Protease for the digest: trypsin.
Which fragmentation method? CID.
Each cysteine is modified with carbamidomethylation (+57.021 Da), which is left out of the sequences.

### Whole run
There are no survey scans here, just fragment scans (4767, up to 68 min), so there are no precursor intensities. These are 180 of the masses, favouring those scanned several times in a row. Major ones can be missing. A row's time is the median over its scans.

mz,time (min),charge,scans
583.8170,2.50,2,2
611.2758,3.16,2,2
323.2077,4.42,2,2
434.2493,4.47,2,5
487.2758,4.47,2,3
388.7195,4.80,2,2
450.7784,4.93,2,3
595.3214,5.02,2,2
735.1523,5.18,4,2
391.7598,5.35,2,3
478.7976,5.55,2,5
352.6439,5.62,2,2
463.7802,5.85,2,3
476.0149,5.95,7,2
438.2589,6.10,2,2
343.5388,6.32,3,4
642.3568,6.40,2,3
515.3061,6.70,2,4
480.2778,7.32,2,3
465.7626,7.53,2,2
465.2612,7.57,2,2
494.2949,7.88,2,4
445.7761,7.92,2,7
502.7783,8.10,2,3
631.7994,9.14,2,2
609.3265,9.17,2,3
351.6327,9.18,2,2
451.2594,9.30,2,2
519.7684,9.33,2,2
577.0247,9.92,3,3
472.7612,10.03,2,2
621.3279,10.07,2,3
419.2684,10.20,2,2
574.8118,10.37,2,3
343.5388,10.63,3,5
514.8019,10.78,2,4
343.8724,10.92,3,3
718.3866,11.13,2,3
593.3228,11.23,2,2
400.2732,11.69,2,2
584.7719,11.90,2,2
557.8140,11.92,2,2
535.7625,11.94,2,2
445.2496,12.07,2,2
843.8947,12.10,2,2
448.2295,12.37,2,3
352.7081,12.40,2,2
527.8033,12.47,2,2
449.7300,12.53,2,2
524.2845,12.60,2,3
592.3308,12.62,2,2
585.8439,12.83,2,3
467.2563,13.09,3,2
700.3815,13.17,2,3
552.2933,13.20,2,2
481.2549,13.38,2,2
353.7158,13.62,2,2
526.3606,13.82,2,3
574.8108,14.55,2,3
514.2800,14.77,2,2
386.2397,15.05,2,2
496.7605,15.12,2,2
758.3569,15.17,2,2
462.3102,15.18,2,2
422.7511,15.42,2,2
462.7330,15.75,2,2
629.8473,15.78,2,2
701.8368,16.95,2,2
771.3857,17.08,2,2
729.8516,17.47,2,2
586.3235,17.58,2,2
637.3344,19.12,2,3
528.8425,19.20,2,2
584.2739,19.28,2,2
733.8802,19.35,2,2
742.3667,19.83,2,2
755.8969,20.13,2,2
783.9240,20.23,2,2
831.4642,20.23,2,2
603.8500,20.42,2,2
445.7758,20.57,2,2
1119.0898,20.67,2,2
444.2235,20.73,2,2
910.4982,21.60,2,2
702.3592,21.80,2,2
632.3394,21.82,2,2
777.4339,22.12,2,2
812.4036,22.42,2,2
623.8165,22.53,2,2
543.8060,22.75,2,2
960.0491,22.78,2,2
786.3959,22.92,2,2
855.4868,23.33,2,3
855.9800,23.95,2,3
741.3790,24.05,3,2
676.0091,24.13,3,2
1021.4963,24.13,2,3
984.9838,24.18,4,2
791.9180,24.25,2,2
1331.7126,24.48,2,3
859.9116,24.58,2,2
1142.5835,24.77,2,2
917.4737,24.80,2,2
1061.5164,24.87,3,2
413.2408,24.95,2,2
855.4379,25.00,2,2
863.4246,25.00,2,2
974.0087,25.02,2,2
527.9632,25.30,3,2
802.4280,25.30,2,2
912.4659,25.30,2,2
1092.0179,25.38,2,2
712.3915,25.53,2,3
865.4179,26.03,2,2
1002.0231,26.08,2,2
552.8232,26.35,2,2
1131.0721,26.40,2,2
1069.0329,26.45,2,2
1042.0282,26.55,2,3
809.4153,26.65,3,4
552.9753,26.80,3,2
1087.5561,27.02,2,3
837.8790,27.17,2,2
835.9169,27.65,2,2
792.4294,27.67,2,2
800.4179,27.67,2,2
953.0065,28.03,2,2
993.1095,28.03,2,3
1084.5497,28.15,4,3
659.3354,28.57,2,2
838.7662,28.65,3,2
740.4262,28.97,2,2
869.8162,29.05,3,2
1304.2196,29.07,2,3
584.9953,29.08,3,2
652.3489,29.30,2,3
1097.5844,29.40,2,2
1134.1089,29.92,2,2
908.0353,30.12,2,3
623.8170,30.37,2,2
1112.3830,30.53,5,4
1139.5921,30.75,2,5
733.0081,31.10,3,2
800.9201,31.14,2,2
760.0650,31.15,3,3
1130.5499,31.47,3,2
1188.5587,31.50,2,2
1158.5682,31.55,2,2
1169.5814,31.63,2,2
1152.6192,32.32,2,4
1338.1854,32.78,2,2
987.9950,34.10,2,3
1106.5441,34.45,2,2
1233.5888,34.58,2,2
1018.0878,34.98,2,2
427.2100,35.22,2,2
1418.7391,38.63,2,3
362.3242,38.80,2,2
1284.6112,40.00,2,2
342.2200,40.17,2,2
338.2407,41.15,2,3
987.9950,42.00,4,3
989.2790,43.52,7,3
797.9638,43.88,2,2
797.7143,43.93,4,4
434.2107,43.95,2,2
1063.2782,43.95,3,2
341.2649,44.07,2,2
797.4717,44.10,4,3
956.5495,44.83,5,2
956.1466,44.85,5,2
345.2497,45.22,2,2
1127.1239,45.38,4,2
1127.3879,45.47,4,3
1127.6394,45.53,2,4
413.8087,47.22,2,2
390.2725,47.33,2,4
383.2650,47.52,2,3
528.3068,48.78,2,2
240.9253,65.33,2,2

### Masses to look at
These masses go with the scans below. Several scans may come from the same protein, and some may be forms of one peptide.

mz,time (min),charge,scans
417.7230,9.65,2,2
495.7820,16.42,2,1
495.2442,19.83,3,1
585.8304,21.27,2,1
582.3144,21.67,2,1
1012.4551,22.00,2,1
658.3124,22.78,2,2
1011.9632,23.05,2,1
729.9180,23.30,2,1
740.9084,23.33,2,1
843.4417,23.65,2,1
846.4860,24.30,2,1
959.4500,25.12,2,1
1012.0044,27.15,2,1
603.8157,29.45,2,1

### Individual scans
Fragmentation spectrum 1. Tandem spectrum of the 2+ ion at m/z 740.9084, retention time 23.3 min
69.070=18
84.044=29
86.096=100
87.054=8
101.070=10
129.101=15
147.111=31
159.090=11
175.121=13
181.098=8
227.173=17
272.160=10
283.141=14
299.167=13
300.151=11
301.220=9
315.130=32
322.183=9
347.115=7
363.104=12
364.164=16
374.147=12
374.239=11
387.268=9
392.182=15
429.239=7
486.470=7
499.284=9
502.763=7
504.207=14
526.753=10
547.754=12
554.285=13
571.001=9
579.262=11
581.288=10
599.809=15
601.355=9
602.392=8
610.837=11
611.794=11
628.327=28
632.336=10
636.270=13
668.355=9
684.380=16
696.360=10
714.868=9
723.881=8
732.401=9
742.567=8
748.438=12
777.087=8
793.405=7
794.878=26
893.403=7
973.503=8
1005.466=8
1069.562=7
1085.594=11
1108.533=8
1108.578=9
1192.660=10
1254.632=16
Best hit: ILGQEVAFININK with a sodium ion in place of a proton (+21.982 Da) (unlocalised)
Confidence: good, 90%
Other possibilities: none in contention
Ions assigned: 147.111 is y1; 374.239 is y3; 601.355 is y5; 748.438 is y6; 1069.562 is y9; 1254.632 is y11; 684.380 is y12^2; 227.173 is b2; 129.101 is y1-H2O; 732.401 is p-NH3^2; 84.044 is imm(Q-NH3); 86.096 is imm(L/I); 87.054 is imm(N); 101.070 is imm(Q)

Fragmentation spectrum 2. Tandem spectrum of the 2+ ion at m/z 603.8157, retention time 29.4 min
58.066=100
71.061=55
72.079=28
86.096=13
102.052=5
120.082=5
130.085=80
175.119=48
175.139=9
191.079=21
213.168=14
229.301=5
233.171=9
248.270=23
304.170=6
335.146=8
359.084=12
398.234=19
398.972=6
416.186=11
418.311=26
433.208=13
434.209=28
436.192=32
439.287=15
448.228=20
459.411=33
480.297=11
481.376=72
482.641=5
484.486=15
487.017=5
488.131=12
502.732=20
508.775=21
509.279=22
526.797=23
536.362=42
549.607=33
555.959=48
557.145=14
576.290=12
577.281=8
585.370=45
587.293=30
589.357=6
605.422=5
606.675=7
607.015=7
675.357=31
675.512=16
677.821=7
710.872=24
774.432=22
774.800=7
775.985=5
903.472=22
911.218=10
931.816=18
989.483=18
Best hit: (carb)-FLEVVQLCR
Confidence: good, 90%
Other possibilities: none in contention
Ions assigned: 175.119 is y1; 335.146 is y2; 448.228 is y3; 576.290 is y4; 675.357 is y5; 774.432 is y6; 903.472 is y7; 508.775 is y8^2; 191.079 is b1; 304.170 is b2; 433.208 is b3; 72.079 is imm(V); 86.096 is imm(L/I); 120.082 is imm(F); 509.279 is y8^2 isotope

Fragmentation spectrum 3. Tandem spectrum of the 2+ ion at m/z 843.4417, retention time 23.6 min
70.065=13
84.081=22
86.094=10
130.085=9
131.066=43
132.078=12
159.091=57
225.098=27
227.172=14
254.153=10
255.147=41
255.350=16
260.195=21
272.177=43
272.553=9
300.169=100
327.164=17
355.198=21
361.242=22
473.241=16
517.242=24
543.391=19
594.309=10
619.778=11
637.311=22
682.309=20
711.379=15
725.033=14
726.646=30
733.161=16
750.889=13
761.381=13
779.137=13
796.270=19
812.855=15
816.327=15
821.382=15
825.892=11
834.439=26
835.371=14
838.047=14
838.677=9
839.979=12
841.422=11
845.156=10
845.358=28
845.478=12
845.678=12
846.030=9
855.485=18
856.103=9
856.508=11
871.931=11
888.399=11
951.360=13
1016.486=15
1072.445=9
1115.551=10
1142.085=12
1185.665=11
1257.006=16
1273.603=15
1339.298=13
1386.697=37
Best hit: WLLSAVSASGTTETLK + a sodium ion in place of a proton (+21.982 Da) (site open)
Confidence: tentative, 40%
Other possibilities: none in contention
Ions assigned: 260.195 is y2; 361.242 is y3; 1016.486 is y10; 1115.551 is y11; 1273.603 is y13; 637.311 is y13^2; 1386.697 is y14; 300.169 is b2; 130.085 is y1-NH3; 272.177 is a2; 834.439 is p-H2O^2; 84.081 is imm(K-NH3); 86.094 is imm(L/I); 159.091 is imm(W)

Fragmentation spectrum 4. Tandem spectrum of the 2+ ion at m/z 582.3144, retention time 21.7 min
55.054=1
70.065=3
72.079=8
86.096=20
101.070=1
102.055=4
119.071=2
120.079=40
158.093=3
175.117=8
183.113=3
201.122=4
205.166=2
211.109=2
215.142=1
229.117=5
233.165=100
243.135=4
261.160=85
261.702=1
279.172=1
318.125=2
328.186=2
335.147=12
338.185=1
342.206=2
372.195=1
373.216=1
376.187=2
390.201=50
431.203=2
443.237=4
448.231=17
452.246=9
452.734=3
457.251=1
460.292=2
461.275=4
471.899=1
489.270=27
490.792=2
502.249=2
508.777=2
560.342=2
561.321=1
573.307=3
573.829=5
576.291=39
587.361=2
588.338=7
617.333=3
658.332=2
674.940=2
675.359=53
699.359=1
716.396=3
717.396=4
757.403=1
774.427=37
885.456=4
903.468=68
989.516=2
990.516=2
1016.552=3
Compared with scan 2, the neutral mass is about 43.00 Da lighter. Recurring here: scan 2's y1, y2, y3, y4, y5, y6, y7 and y8^2. Shifted by that mass: scan 2's b2 to 261.160, b3 to 390.201.
Best hit: FLEVVQLCR
Confidence: firm, 99%
Other possibilities: none in contention
Ions assigned: 175.117 is y1; 335.147 is y2; 448.231 is y3; 576.291 is y4; 675.359 is y5; 338.185 is y5^2; 774.427 is y6; 903.468 is y7; 1016.552 is y8; 508.777 is y8^2; 261.160 is b2; 390.201 is b3; 489.270 is b4; 588.338 is b5; 716.396 is b6; 989.516 is b8; 158.093 is y1-NH3; 318.125 is y2-NH3; 431.203 is y3-NH3; 658.332 is y5-NH3; 757.403 is y6-NH3; 885.456 is y7-H2O; 443.237 is y7-H2O^2; 372.195 is b3-H2O; 233.165 is a2; 461.275 is a4; 560.342 is a5; 573.307 is p-H2O^2; 201.122 is int. EV-CO; 211.109 is int. EV-H2O; 229.117 is int. EV; 243.135 is int. LE; 328.186 is int. EVV; 72.079 is imm(V); 86.096 is imm(L/I); 101.070 is imm(Q); 102.055 is imm(E); 120.079 is imm(F); 990.516 is b8 isotope

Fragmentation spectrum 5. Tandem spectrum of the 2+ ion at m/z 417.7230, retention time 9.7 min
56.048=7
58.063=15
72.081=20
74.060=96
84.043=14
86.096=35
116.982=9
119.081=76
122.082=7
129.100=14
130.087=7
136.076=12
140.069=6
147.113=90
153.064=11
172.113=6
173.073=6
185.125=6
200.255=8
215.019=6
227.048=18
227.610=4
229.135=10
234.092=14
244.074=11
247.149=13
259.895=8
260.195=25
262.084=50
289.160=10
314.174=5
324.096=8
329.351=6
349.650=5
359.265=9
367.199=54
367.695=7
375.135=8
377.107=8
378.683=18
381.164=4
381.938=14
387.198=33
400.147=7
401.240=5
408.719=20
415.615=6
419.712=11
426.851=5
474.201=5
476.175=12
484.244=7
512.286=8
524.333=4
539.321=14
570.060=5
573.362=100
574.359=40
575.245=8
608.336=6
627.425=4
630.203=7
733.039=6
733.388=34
Best hit: TCDVVLK
Confidence: firm, 98%
Other possibilities: none in contention
Ions assigned: 147.113 is y1; 260.195 is y2; 359.265 is y3; 573.362 is y5; 733.388 is y6; 367.199 is y6^2; 262.084 is b2; 377.107 is b3; 476.175 is b4; 575.245 is b5; 129.100 is y1-H2O; 130.087 is y1-NH3; 244.074 is b2-H2O; 74.060 is a1; 234.092 is a2; 408.719 is p-H2O^2; 474.201 is int. CDVV; 72.081 is imm(V); 86.096 is imm(L/I)

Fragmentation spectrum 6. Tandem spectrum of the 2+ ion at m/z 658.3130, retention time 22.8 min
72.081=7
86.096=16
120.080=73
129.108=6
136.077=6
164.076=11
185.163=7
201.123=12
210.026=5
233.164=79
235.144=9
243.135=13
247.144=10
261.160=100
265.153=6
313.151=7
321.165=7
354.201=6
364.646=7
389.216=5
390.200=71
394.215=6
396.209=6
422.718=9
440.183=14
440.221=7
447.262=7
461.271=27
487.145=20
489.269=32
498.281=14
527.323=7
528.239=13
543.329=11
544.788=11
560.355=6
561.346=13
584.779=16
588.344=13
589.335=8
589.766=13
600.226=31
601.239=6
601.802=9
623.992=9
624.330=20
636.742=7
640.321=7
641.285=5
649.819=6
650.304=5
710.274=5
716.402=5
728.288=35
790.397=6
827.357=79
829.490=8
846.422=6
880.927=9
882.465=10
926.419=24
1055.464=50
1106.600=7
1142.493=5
Best hit: no peptide assigned

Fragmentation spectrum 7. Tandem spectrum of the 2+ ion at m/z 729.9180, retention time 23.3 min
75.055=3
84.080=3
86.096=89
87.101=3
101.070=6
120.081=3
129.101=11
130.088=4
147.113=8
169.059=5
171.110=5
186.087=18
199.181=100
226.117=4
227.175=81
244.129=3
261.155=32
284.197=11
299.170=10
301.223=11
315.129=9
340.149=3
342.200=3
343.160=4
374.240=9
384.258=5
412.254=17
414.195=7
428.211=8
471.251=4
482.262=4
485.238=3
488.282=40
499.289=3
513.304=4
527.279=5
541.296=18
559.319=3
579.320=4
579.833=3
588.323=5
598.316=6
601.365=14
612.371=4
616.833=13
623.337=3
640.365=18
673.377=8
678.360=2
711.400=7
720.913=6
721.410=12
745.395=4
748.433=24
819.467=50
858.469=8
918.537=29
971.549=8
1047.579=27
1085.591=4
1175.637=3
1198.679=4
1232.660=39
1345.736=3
Relative to scan 1, this peptide measures about 21.98 Da lighter. Recurring here: scan 1's b2, y1, y3, y5 and y6. Shifted by that mass, divided by the ion's charge: scan 1's y9 to 1047.579, y11 to 1232.660, y12^2 to 673.377.
Best hit: ILGQEVAFININK
Confidence: firm, 99%
Other possibilities: none in contention
Ions assigned: 147.113 is y1; 261.155 is y2; 374.240 is y3; 488.282 is y4; 601.365 is y5; 748.433 is y6; 819.467 is y7; 918.537 is y8; 1047.579 is y9; 1175.637 is y10; 588.323 is y10^2; 1232.660 is y11; 616.833 is y11^2; 1345.736 is y12; 673.377 is y12^2; 227.175 is b2; 284.197 is b3; 412.254 is b4; 541.296 is b5; 640.365 is b6; 711.400 is b7; 858.469 is b8; 971.549 is b9; 1085.591 is b10; 1198.679 is b11; 129.101 is y1-H2O; 130.088 is y1-NH3; 244.129 is y2-NH3; 471.251 is y4-NH3; 579.320 is y10-H2O^2; 623.337 is b6-NH3; 199.181 is a2; 384.258 is a4; 513.304 is a5; 612.371 is a6; 720.913 is p-H2O^2; 721.410 is p-NH3^2; 186.087 is int. GQ; 299.170 is int. LGQ; 315.129 is int. GQE; 414.195 is int. GQEV; 428.211 is int. LGQE; 84.080 is imm(K-NH3); 86.096 is imm(L/I); 101.070 is imm(Q); 120.081 is imm(F); 87.101 is imm(L/I) isotope

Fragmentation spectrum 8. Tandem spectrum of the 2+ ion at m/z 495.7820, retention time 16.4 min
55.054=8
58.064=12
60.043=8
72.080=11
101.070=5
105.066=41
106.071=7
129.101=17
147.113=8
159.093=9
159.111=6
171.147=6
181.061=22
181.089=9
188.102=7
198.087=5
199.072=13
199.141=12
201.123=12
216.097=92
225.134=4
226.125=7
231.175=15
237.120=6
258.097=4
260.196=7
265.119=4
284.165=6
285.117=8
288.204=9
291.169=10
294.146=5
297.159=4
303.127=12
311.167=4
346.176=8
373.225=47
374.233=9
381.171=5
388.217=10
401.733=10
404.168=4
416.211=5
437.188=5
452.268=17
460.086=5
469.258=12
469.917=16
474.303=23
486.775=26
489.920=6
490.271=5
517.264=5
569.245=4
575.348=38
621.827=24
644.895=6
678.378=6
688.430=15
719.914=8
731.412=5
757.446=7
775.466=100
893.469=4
Best hit: SQSLTSVIR
Confidence: firm, 99%
Other possibilities: none in contention
Ions assigned: 288.204 is y2; 474.303 is y4; 575.348 is y5; 688.430 is y6; 775.466 is y7; 452.268 is y8^2; 216.097 is b2; 303.127 is b3; 416.211 is b4; 517.264 is b5; 757.446 is y7-H2O; 198.087 is b2-H2O; 199.072 is b2-NH3; 285.117 is b3-H2O; 60.043 is a1; 188.102 is a2; 388.217 is a4; 486.775 is p-H2O^2; 201.123 is int. SL; 72.080 is imm(V); 101.070 is imm(Q)

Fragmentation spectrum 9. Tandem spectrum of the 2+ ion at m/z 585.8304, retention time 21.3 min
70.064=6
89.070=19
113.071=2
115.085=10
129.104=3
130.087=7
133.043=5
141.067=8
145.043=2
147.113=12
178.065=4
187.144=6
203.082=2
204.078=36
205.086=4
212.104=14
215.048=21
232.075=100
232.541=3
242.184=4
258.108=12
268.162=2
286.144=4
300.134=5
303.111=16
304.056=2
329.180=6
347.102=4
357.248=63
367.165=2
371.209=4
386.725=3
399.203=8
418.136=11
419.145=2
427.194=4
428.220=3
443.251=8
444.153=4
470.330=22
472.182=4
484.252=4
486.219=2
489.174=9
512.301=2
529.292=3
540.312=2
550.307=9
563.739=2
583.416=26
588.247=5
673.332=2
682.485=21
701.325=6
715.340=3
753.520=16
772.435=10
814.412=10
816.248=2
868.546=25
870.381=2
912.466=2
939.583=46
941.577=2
Best hit: ACADAVILPLK
Confidence: firm, 99%
Other possibilities: none in contention
Ions assigned: 147.113 is y1; 357.248 is y3; 470.330 is y4; 583.416 is y5; 682.485 is y6; 753.520 is y7; 868.546 is y8; 939.583 is y9; 550.307 is y10^2; 232.075 is b2; 303.111 is b3; 418.136 is b4; 489.174 is b5; 588.247 is b6; 701.325 is b7; 814.412 is b8; 130.087 is y1-NH3; 242.184 is y2-H2O; 204.078 is a2; 673.332 is a7; 258.108 is int. ADA; 347.102 is int. CAD; 70.064 is imm(P); 133.043 is imm(C(cam))

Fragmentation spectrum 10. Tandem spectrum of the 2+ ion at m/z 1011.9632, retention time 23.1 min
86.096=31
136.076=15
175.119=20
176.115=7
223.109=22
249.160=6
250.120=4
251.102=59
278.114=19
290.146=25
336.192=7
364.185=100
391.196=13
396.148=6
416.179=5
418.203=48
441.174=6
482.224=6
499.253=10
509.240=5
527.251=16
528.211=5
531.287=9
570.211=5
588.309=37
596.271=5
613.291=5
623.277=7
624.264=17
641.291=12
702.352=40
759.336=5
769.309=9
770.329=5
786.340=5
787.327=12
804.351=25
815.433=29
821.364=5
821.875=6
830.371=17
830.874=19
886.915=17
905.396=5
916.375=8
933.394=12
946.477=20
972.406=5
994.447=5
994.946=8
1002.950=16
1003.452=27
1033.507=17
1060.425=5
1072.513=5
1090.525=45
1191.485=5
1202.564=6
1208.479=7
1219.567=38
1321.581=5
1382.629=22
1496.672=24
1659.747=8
Best hit: SYLYNYEGSMLNGLQDR
Confidence: firm, 99%
Other possibilities: none in contention
Ions assigned: 175.119 is y1; 290.146 is y2; 418.203 is y3; 531.287 is y4; 588.309 is y5; 702.352 is y6; 815.433 is y7; 946.477 is y8; 1033.507 is y9; 1090.525 is y10; 1219.567 is y11; 1382.629 is y12; 1496.672 is y13; 1659.747 is y14; 830.371 is y14^2; 886.915 is y15^2; 251.102 is b2; 364.185 is b3; 527.251 is b4; 641.291 is b5; 804.351 is b6; 933.394 is b7; 1208.479 is b10; 1321.581 is b11; 1072.513 is y10-H2O; 821.364 is y14-H2O^2; 509.240 is b4-H2O; 623.277 is b5-H2O; 624.264 is b5-NH3; 786.340 is b6-H2O; 787.327 is b6-NH3; 916.375 is b7-NH3; 972.406 is b8-H2O; 1060.425 is b9-NH3; 223.109 is a2; 336.192 is a3; 499.253 is a4; 905.396 is a7; 1002.950 is p-H2O^2; 1003.452 is p-NH3^2; 250.120 is int. YN-CO; 278.114 is int. YN; 391.196 is int. LYN; 441.174 is int. YNY; 86.096 is imm(L/I); 136.076 is imm(Y); 830.874 is y14^2 isotope

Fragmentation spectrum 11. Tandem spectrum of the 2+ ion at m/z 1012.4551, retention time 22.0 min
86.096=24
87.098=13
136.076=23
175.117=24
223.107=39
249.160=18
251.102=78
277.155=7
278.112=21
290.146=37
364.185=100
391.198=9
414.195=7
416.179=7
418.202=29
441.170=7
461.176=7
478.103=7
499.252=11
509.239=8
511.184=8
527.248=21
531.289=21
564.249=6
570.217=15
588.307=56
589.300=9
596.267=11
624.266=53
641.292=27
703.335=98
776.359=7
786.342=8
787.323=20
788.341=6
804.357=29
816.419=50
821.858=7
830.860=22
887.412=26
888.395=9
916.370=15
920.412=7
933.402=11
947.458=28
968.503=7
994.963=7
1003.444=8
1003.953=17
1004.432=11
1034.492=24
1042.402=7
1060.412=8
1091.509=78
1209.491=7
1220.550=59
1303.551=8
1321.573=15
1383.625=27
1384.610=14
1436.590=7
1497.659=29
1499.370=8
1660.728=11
Against scan 10, the neutral mass is about 0.98 Da heavier. Recurring here: that scan's b6, b7, b11, y1, y2, y3, y4 and y5. Moved by the same mass: that scan's y6 to 703.335, y7 to 816.419, y8 to 947.458, y9 to 1034.492, y10 to 1091.509.
Best hit: SYLYNYEGSMLN(deam)GLQDR
Confidence: firm, 99%
Other possibilities: none in contention
Ions assigned: 175.117 is y1; 290.146 is y2; 418.202 is y3; 531.289 is y4; 588.307 is y5; 703.335 is y6; 816.419 is y7; 947.458 is y8; 1034.492 is y9; 1091.509 is y10; 1220.550 is y11; 1383.625 is y12; 1497.659 is y13; 1660.728 is y14; 830.860 is y14^2; 887.412 is y15^2; 251.102 is b2; 364.185 is b3; 527.248 is b4; 641.292 is b5; 804.357 is b6; 933.402 is b7; 1321.573 is b11; 1436.590 is b12; 821.858 is y14-H2O^2; 509.239 is b4-H2O; 624.266 is b5-NH3; 786.342 is b6-H2O; 787.323 is b6-NH3; 916.370 is b7-NH3; 1060.412 is b9-NH3; 1303.551 is b11-H2O; 223.107 is a2; 499.252 is a4; 776.359 is a6; 1003.444 is p-H2O^2; 1003.953 is p-NH3^2; 249.160 is int. YL-CO; 277.155 is int. YL; 278.112 is int. YN; 391.198 is int. LYN; 414.195 is int. N(deam)GLQ; 570.217 is int. YNYE; 86.096 is imm(L/I); 136.076 is imm(Y)

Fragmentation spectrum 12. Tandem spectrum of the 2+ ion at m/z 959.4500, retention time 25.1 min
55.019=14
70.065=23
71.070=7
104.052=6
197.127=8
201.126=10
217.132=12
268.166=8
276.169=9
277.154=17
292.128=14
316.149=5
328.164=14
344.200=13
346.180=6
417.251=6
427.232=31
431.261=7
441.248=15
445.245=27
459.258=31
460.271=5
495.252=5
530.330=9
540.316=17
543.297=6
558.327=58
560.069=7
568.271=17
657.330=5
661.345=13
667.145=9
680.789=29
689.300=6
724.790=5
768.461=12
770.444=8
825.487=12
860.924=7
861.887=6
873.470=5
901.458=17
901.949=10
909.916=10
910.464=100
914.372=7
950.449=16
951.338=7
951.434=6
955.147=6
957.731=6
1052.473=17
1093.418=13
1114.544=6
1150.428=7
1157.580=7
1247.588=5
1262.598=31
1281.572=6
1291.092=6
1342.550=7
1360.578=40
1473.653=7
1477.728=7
Best hit: VPFTLPLGPSSSS(ph)YETR
Confidence: speculative, 35%
Other possibilities: VPFTLPLGPSS(ph)SSYETR (speculative, 25%); VPFTLPLGPSSS(ph)SYETR (speculative, 20%); VPFTLPLGPS(ph)SSSYETR (speculative, 15%)
Localization is not certain.
Ions assigned (first sequence): 276.169 is y2; 568.271 is y4; 1093.418 is y9; 1150.428 is y10; 1360.578 is y12; 680.789 is y12^2; 1473.653 is y13; 909.916 is y16^2; 197.127 is b2; 344.200 is b3; 445.245 is b4; 558.327 is b5; 768.461 is b7; 825.487 is b8; 1052.473 is y10-H3PO4; 1262.598 is y12-H3PO4; 1342.550 is y12-H2O; 860.924 is y16-H3PO4^2; 427.232 is b4-H2O; 540.316 is b5-H2O; 417.251 is a4; 530.330 is a5; 910.464 is p-H3PO4^2; 950.449 is p-H2O^2; 268.166 is int. PLG; 459.258 is int. PFTL; 70.065 is imm(P)

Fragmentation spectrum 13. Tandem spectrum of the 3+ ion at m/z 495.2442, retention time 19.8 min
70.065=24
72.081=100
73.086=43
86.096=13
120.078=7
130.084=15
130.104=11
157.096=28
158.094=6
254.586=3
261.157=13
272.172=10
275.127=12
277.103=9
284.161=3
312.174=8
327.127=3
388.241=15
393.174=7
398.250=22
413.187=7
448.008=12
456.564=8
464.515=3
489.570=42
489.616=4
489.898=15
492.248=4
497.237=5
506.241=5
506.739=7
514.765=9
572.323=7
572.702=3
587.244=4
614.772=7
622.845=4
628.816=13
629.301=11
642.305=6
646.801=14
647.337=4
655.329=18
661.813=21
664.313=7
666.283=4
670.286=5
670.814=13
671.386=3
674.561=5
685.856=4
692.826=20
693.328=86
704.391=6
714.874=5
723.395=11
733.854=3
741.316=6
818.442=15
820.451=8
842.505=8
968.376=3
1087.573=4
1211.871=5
Best hit: VGATGEIFVVNSPR with a calcium ion in place of two protons (+37.947 Da) (unlocalised)
Confidence: speculative, 35%
Other possibilities: none in contention
Ions assigned: 272.172 is y2; 572.323 is y5; 671.386 is y6; 818.442 is y7; 664.313 is y12^2; 692.826 is y13^2; 157.096 is b2; 666.283 is b7; 158.094 is y1-NH3; 489.570 is p-NH3^3; 70.065 is imm(P); 72.081 is imm(V); 86.096 is imm(L/I); 120.078 is imm(F)

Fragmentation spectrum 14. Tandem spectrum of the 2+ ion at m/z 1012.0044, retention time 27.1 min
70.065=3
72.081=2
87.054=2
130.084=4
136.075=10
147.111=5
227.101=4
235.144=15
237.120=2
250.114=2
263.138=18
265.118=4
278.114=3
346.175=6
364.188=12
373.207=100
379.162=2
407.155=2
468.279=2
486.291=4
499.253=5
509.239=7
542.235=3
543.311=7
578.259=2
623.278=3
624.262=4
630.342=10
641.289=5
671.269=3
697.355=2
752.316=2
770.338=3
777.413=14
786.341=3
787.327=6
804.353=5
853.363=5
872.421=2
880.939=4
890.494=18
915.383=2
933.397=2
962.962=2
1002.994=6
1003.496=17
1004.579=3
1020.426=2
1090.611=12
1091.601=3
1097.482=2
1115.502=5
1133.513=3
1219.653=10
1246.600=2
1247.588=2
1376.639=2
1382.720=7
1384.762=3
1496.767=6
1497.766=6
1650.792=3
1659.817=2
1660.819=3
Best hit: VYTYNYESILFSGIPEK
Confidence: firm, 99%
Other possibilities: none in contention
Ions assigned: 147.111 is y1; 373.207 is y3; 486.291 is y4; 543.311 is y5; 630.342 is y6; 777.413 is y7; 890.494 is y8; 1090.611 is y10; 1219.653 is y11; 1382.720 is y12; 1496.767 is y13; 1659.817 is y14; 880.939 is y15^2; 263.138 is b2; 364.188 is b3; 641.289 is b5; 804.353 is b6; 933.397 is b7; 1020.426 is b8; 1133.513 is b9; 1246.600 is b10; 1650.792 is b14; 130.084 is y1-NH3; 468.279 is y4-H2O; 872.421 is y15-NH3^2; 346.175 is b3-H2O; 509.239 is b4-H2O; 623.278 is b5-H2O; 624.262 is b5-NH3; 786.341 is b6-H2O; 787.327 is b6-NH3; 915.383 is b7-H2O; 1115.502 is b9-H2O; 1376.639 is b11-NH3; 235.144 is a2; 1002.994 is p-H2O^2; 1003.496 is p-NH3^2; 227.101 is int. PE; 237.120 is int. YT-CO; 265.118 is int. YT; 278.114 is int. YN; 379.162 is int. TYN; 407.155 is int. NYE; 70.065 is imm(P); 72.081 is imm(V); 87.054 is imm(N); 136.075 is imm(Y); 1497.766 is y13 isotope; 1660.819 is y14 isotope

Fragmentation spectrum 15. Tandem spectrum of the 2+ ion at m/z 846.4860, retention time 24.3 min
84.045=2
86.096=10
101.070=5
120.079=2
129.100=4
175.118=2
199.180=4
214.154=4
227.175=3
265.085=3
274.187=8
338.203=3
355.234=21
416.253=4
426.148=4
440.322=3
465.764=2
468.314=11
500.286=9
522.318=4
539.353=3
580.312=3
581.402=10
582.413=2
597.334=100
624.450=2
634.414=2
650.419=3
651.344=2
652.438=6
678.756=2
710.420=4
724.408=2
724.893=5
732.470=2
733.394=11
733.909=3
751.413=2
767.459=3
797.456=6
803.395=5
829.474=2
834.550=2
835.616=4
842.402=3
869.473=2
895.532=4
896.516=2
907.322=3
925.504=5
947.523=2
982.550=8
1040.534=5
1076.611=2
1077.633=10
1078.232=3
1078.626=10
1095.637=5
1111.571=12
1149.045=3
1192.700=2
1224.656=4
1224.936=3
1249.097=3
Best hit: LIQILADQSLPPEVR
Confidence: firm, 99%
Other possibilities: none in contention
Ions assigned: 175.118 is y1; 274.187 is y2; 500.286 is y4; 597.334 is y5; 710.420 is y6; 797.456 is y7; 925.504 is y8; 1040.534 is y9; 1111.571 is y10; 1224.656 is y11; 733.394 is y13^2; 227.175 is b2; 355.234 is b3; 468.314 is b4; 581.402 is b5; 652.438 is b6; 767.459 is b7; 895.532 is b8; 982.550 is b9; 1095.637 is b10; 1192.700 is b11; 580.312 is y5-NH3; 724.408 is y13-H2O^2; 724.893 is y13-NH3^2; 338.203 is b3-NH3; 1077.633 is b10-H2O; 1078.626 is b10-NH3; 199.180 is a2; 440.322 is a4; 84.045 is imm(E-H2O); 86.096 is imm(L/I); 101.070 is imm(Q)

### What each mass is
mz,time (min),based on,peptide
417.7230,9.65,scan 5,TCDVVLK
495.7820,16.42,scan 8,SQSLTSVIR
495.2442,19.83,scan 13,"VGATGEIFVVNSPR, carrying a calcium ion in place of two protons (+37.947 Da) at an undetermined site (only a guess)"
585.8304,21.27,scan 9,ACADAVILPLK
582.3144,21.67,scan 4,FLEVVQLCR
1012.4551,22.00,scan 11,SYLYNYEGSMLN(deam)GLQDR
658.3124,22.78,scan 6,unknown
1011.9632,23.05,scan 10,SYLYNYEGSMLNGLQDR
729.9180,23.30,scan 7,ILGQEVAFININK
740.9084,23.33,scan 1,ILGQEVAFININK + a sodium ion in place of a proton (+21.982 Da) (site open)
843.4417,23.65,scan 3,WLLSAVSASGTTETLK + a sodium ion in place of a proton (+21.982 Da) (site open) (only a guess)
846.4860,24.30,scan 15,LIQILADQSLPPEVR
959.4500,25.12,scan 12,VPFTLPLGPSSSS(ph)YETR (site uncertain)
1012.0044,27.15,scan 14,VYTYNYESILFSGIPEK
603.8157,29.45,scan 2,(carb)-FLEVVQLCR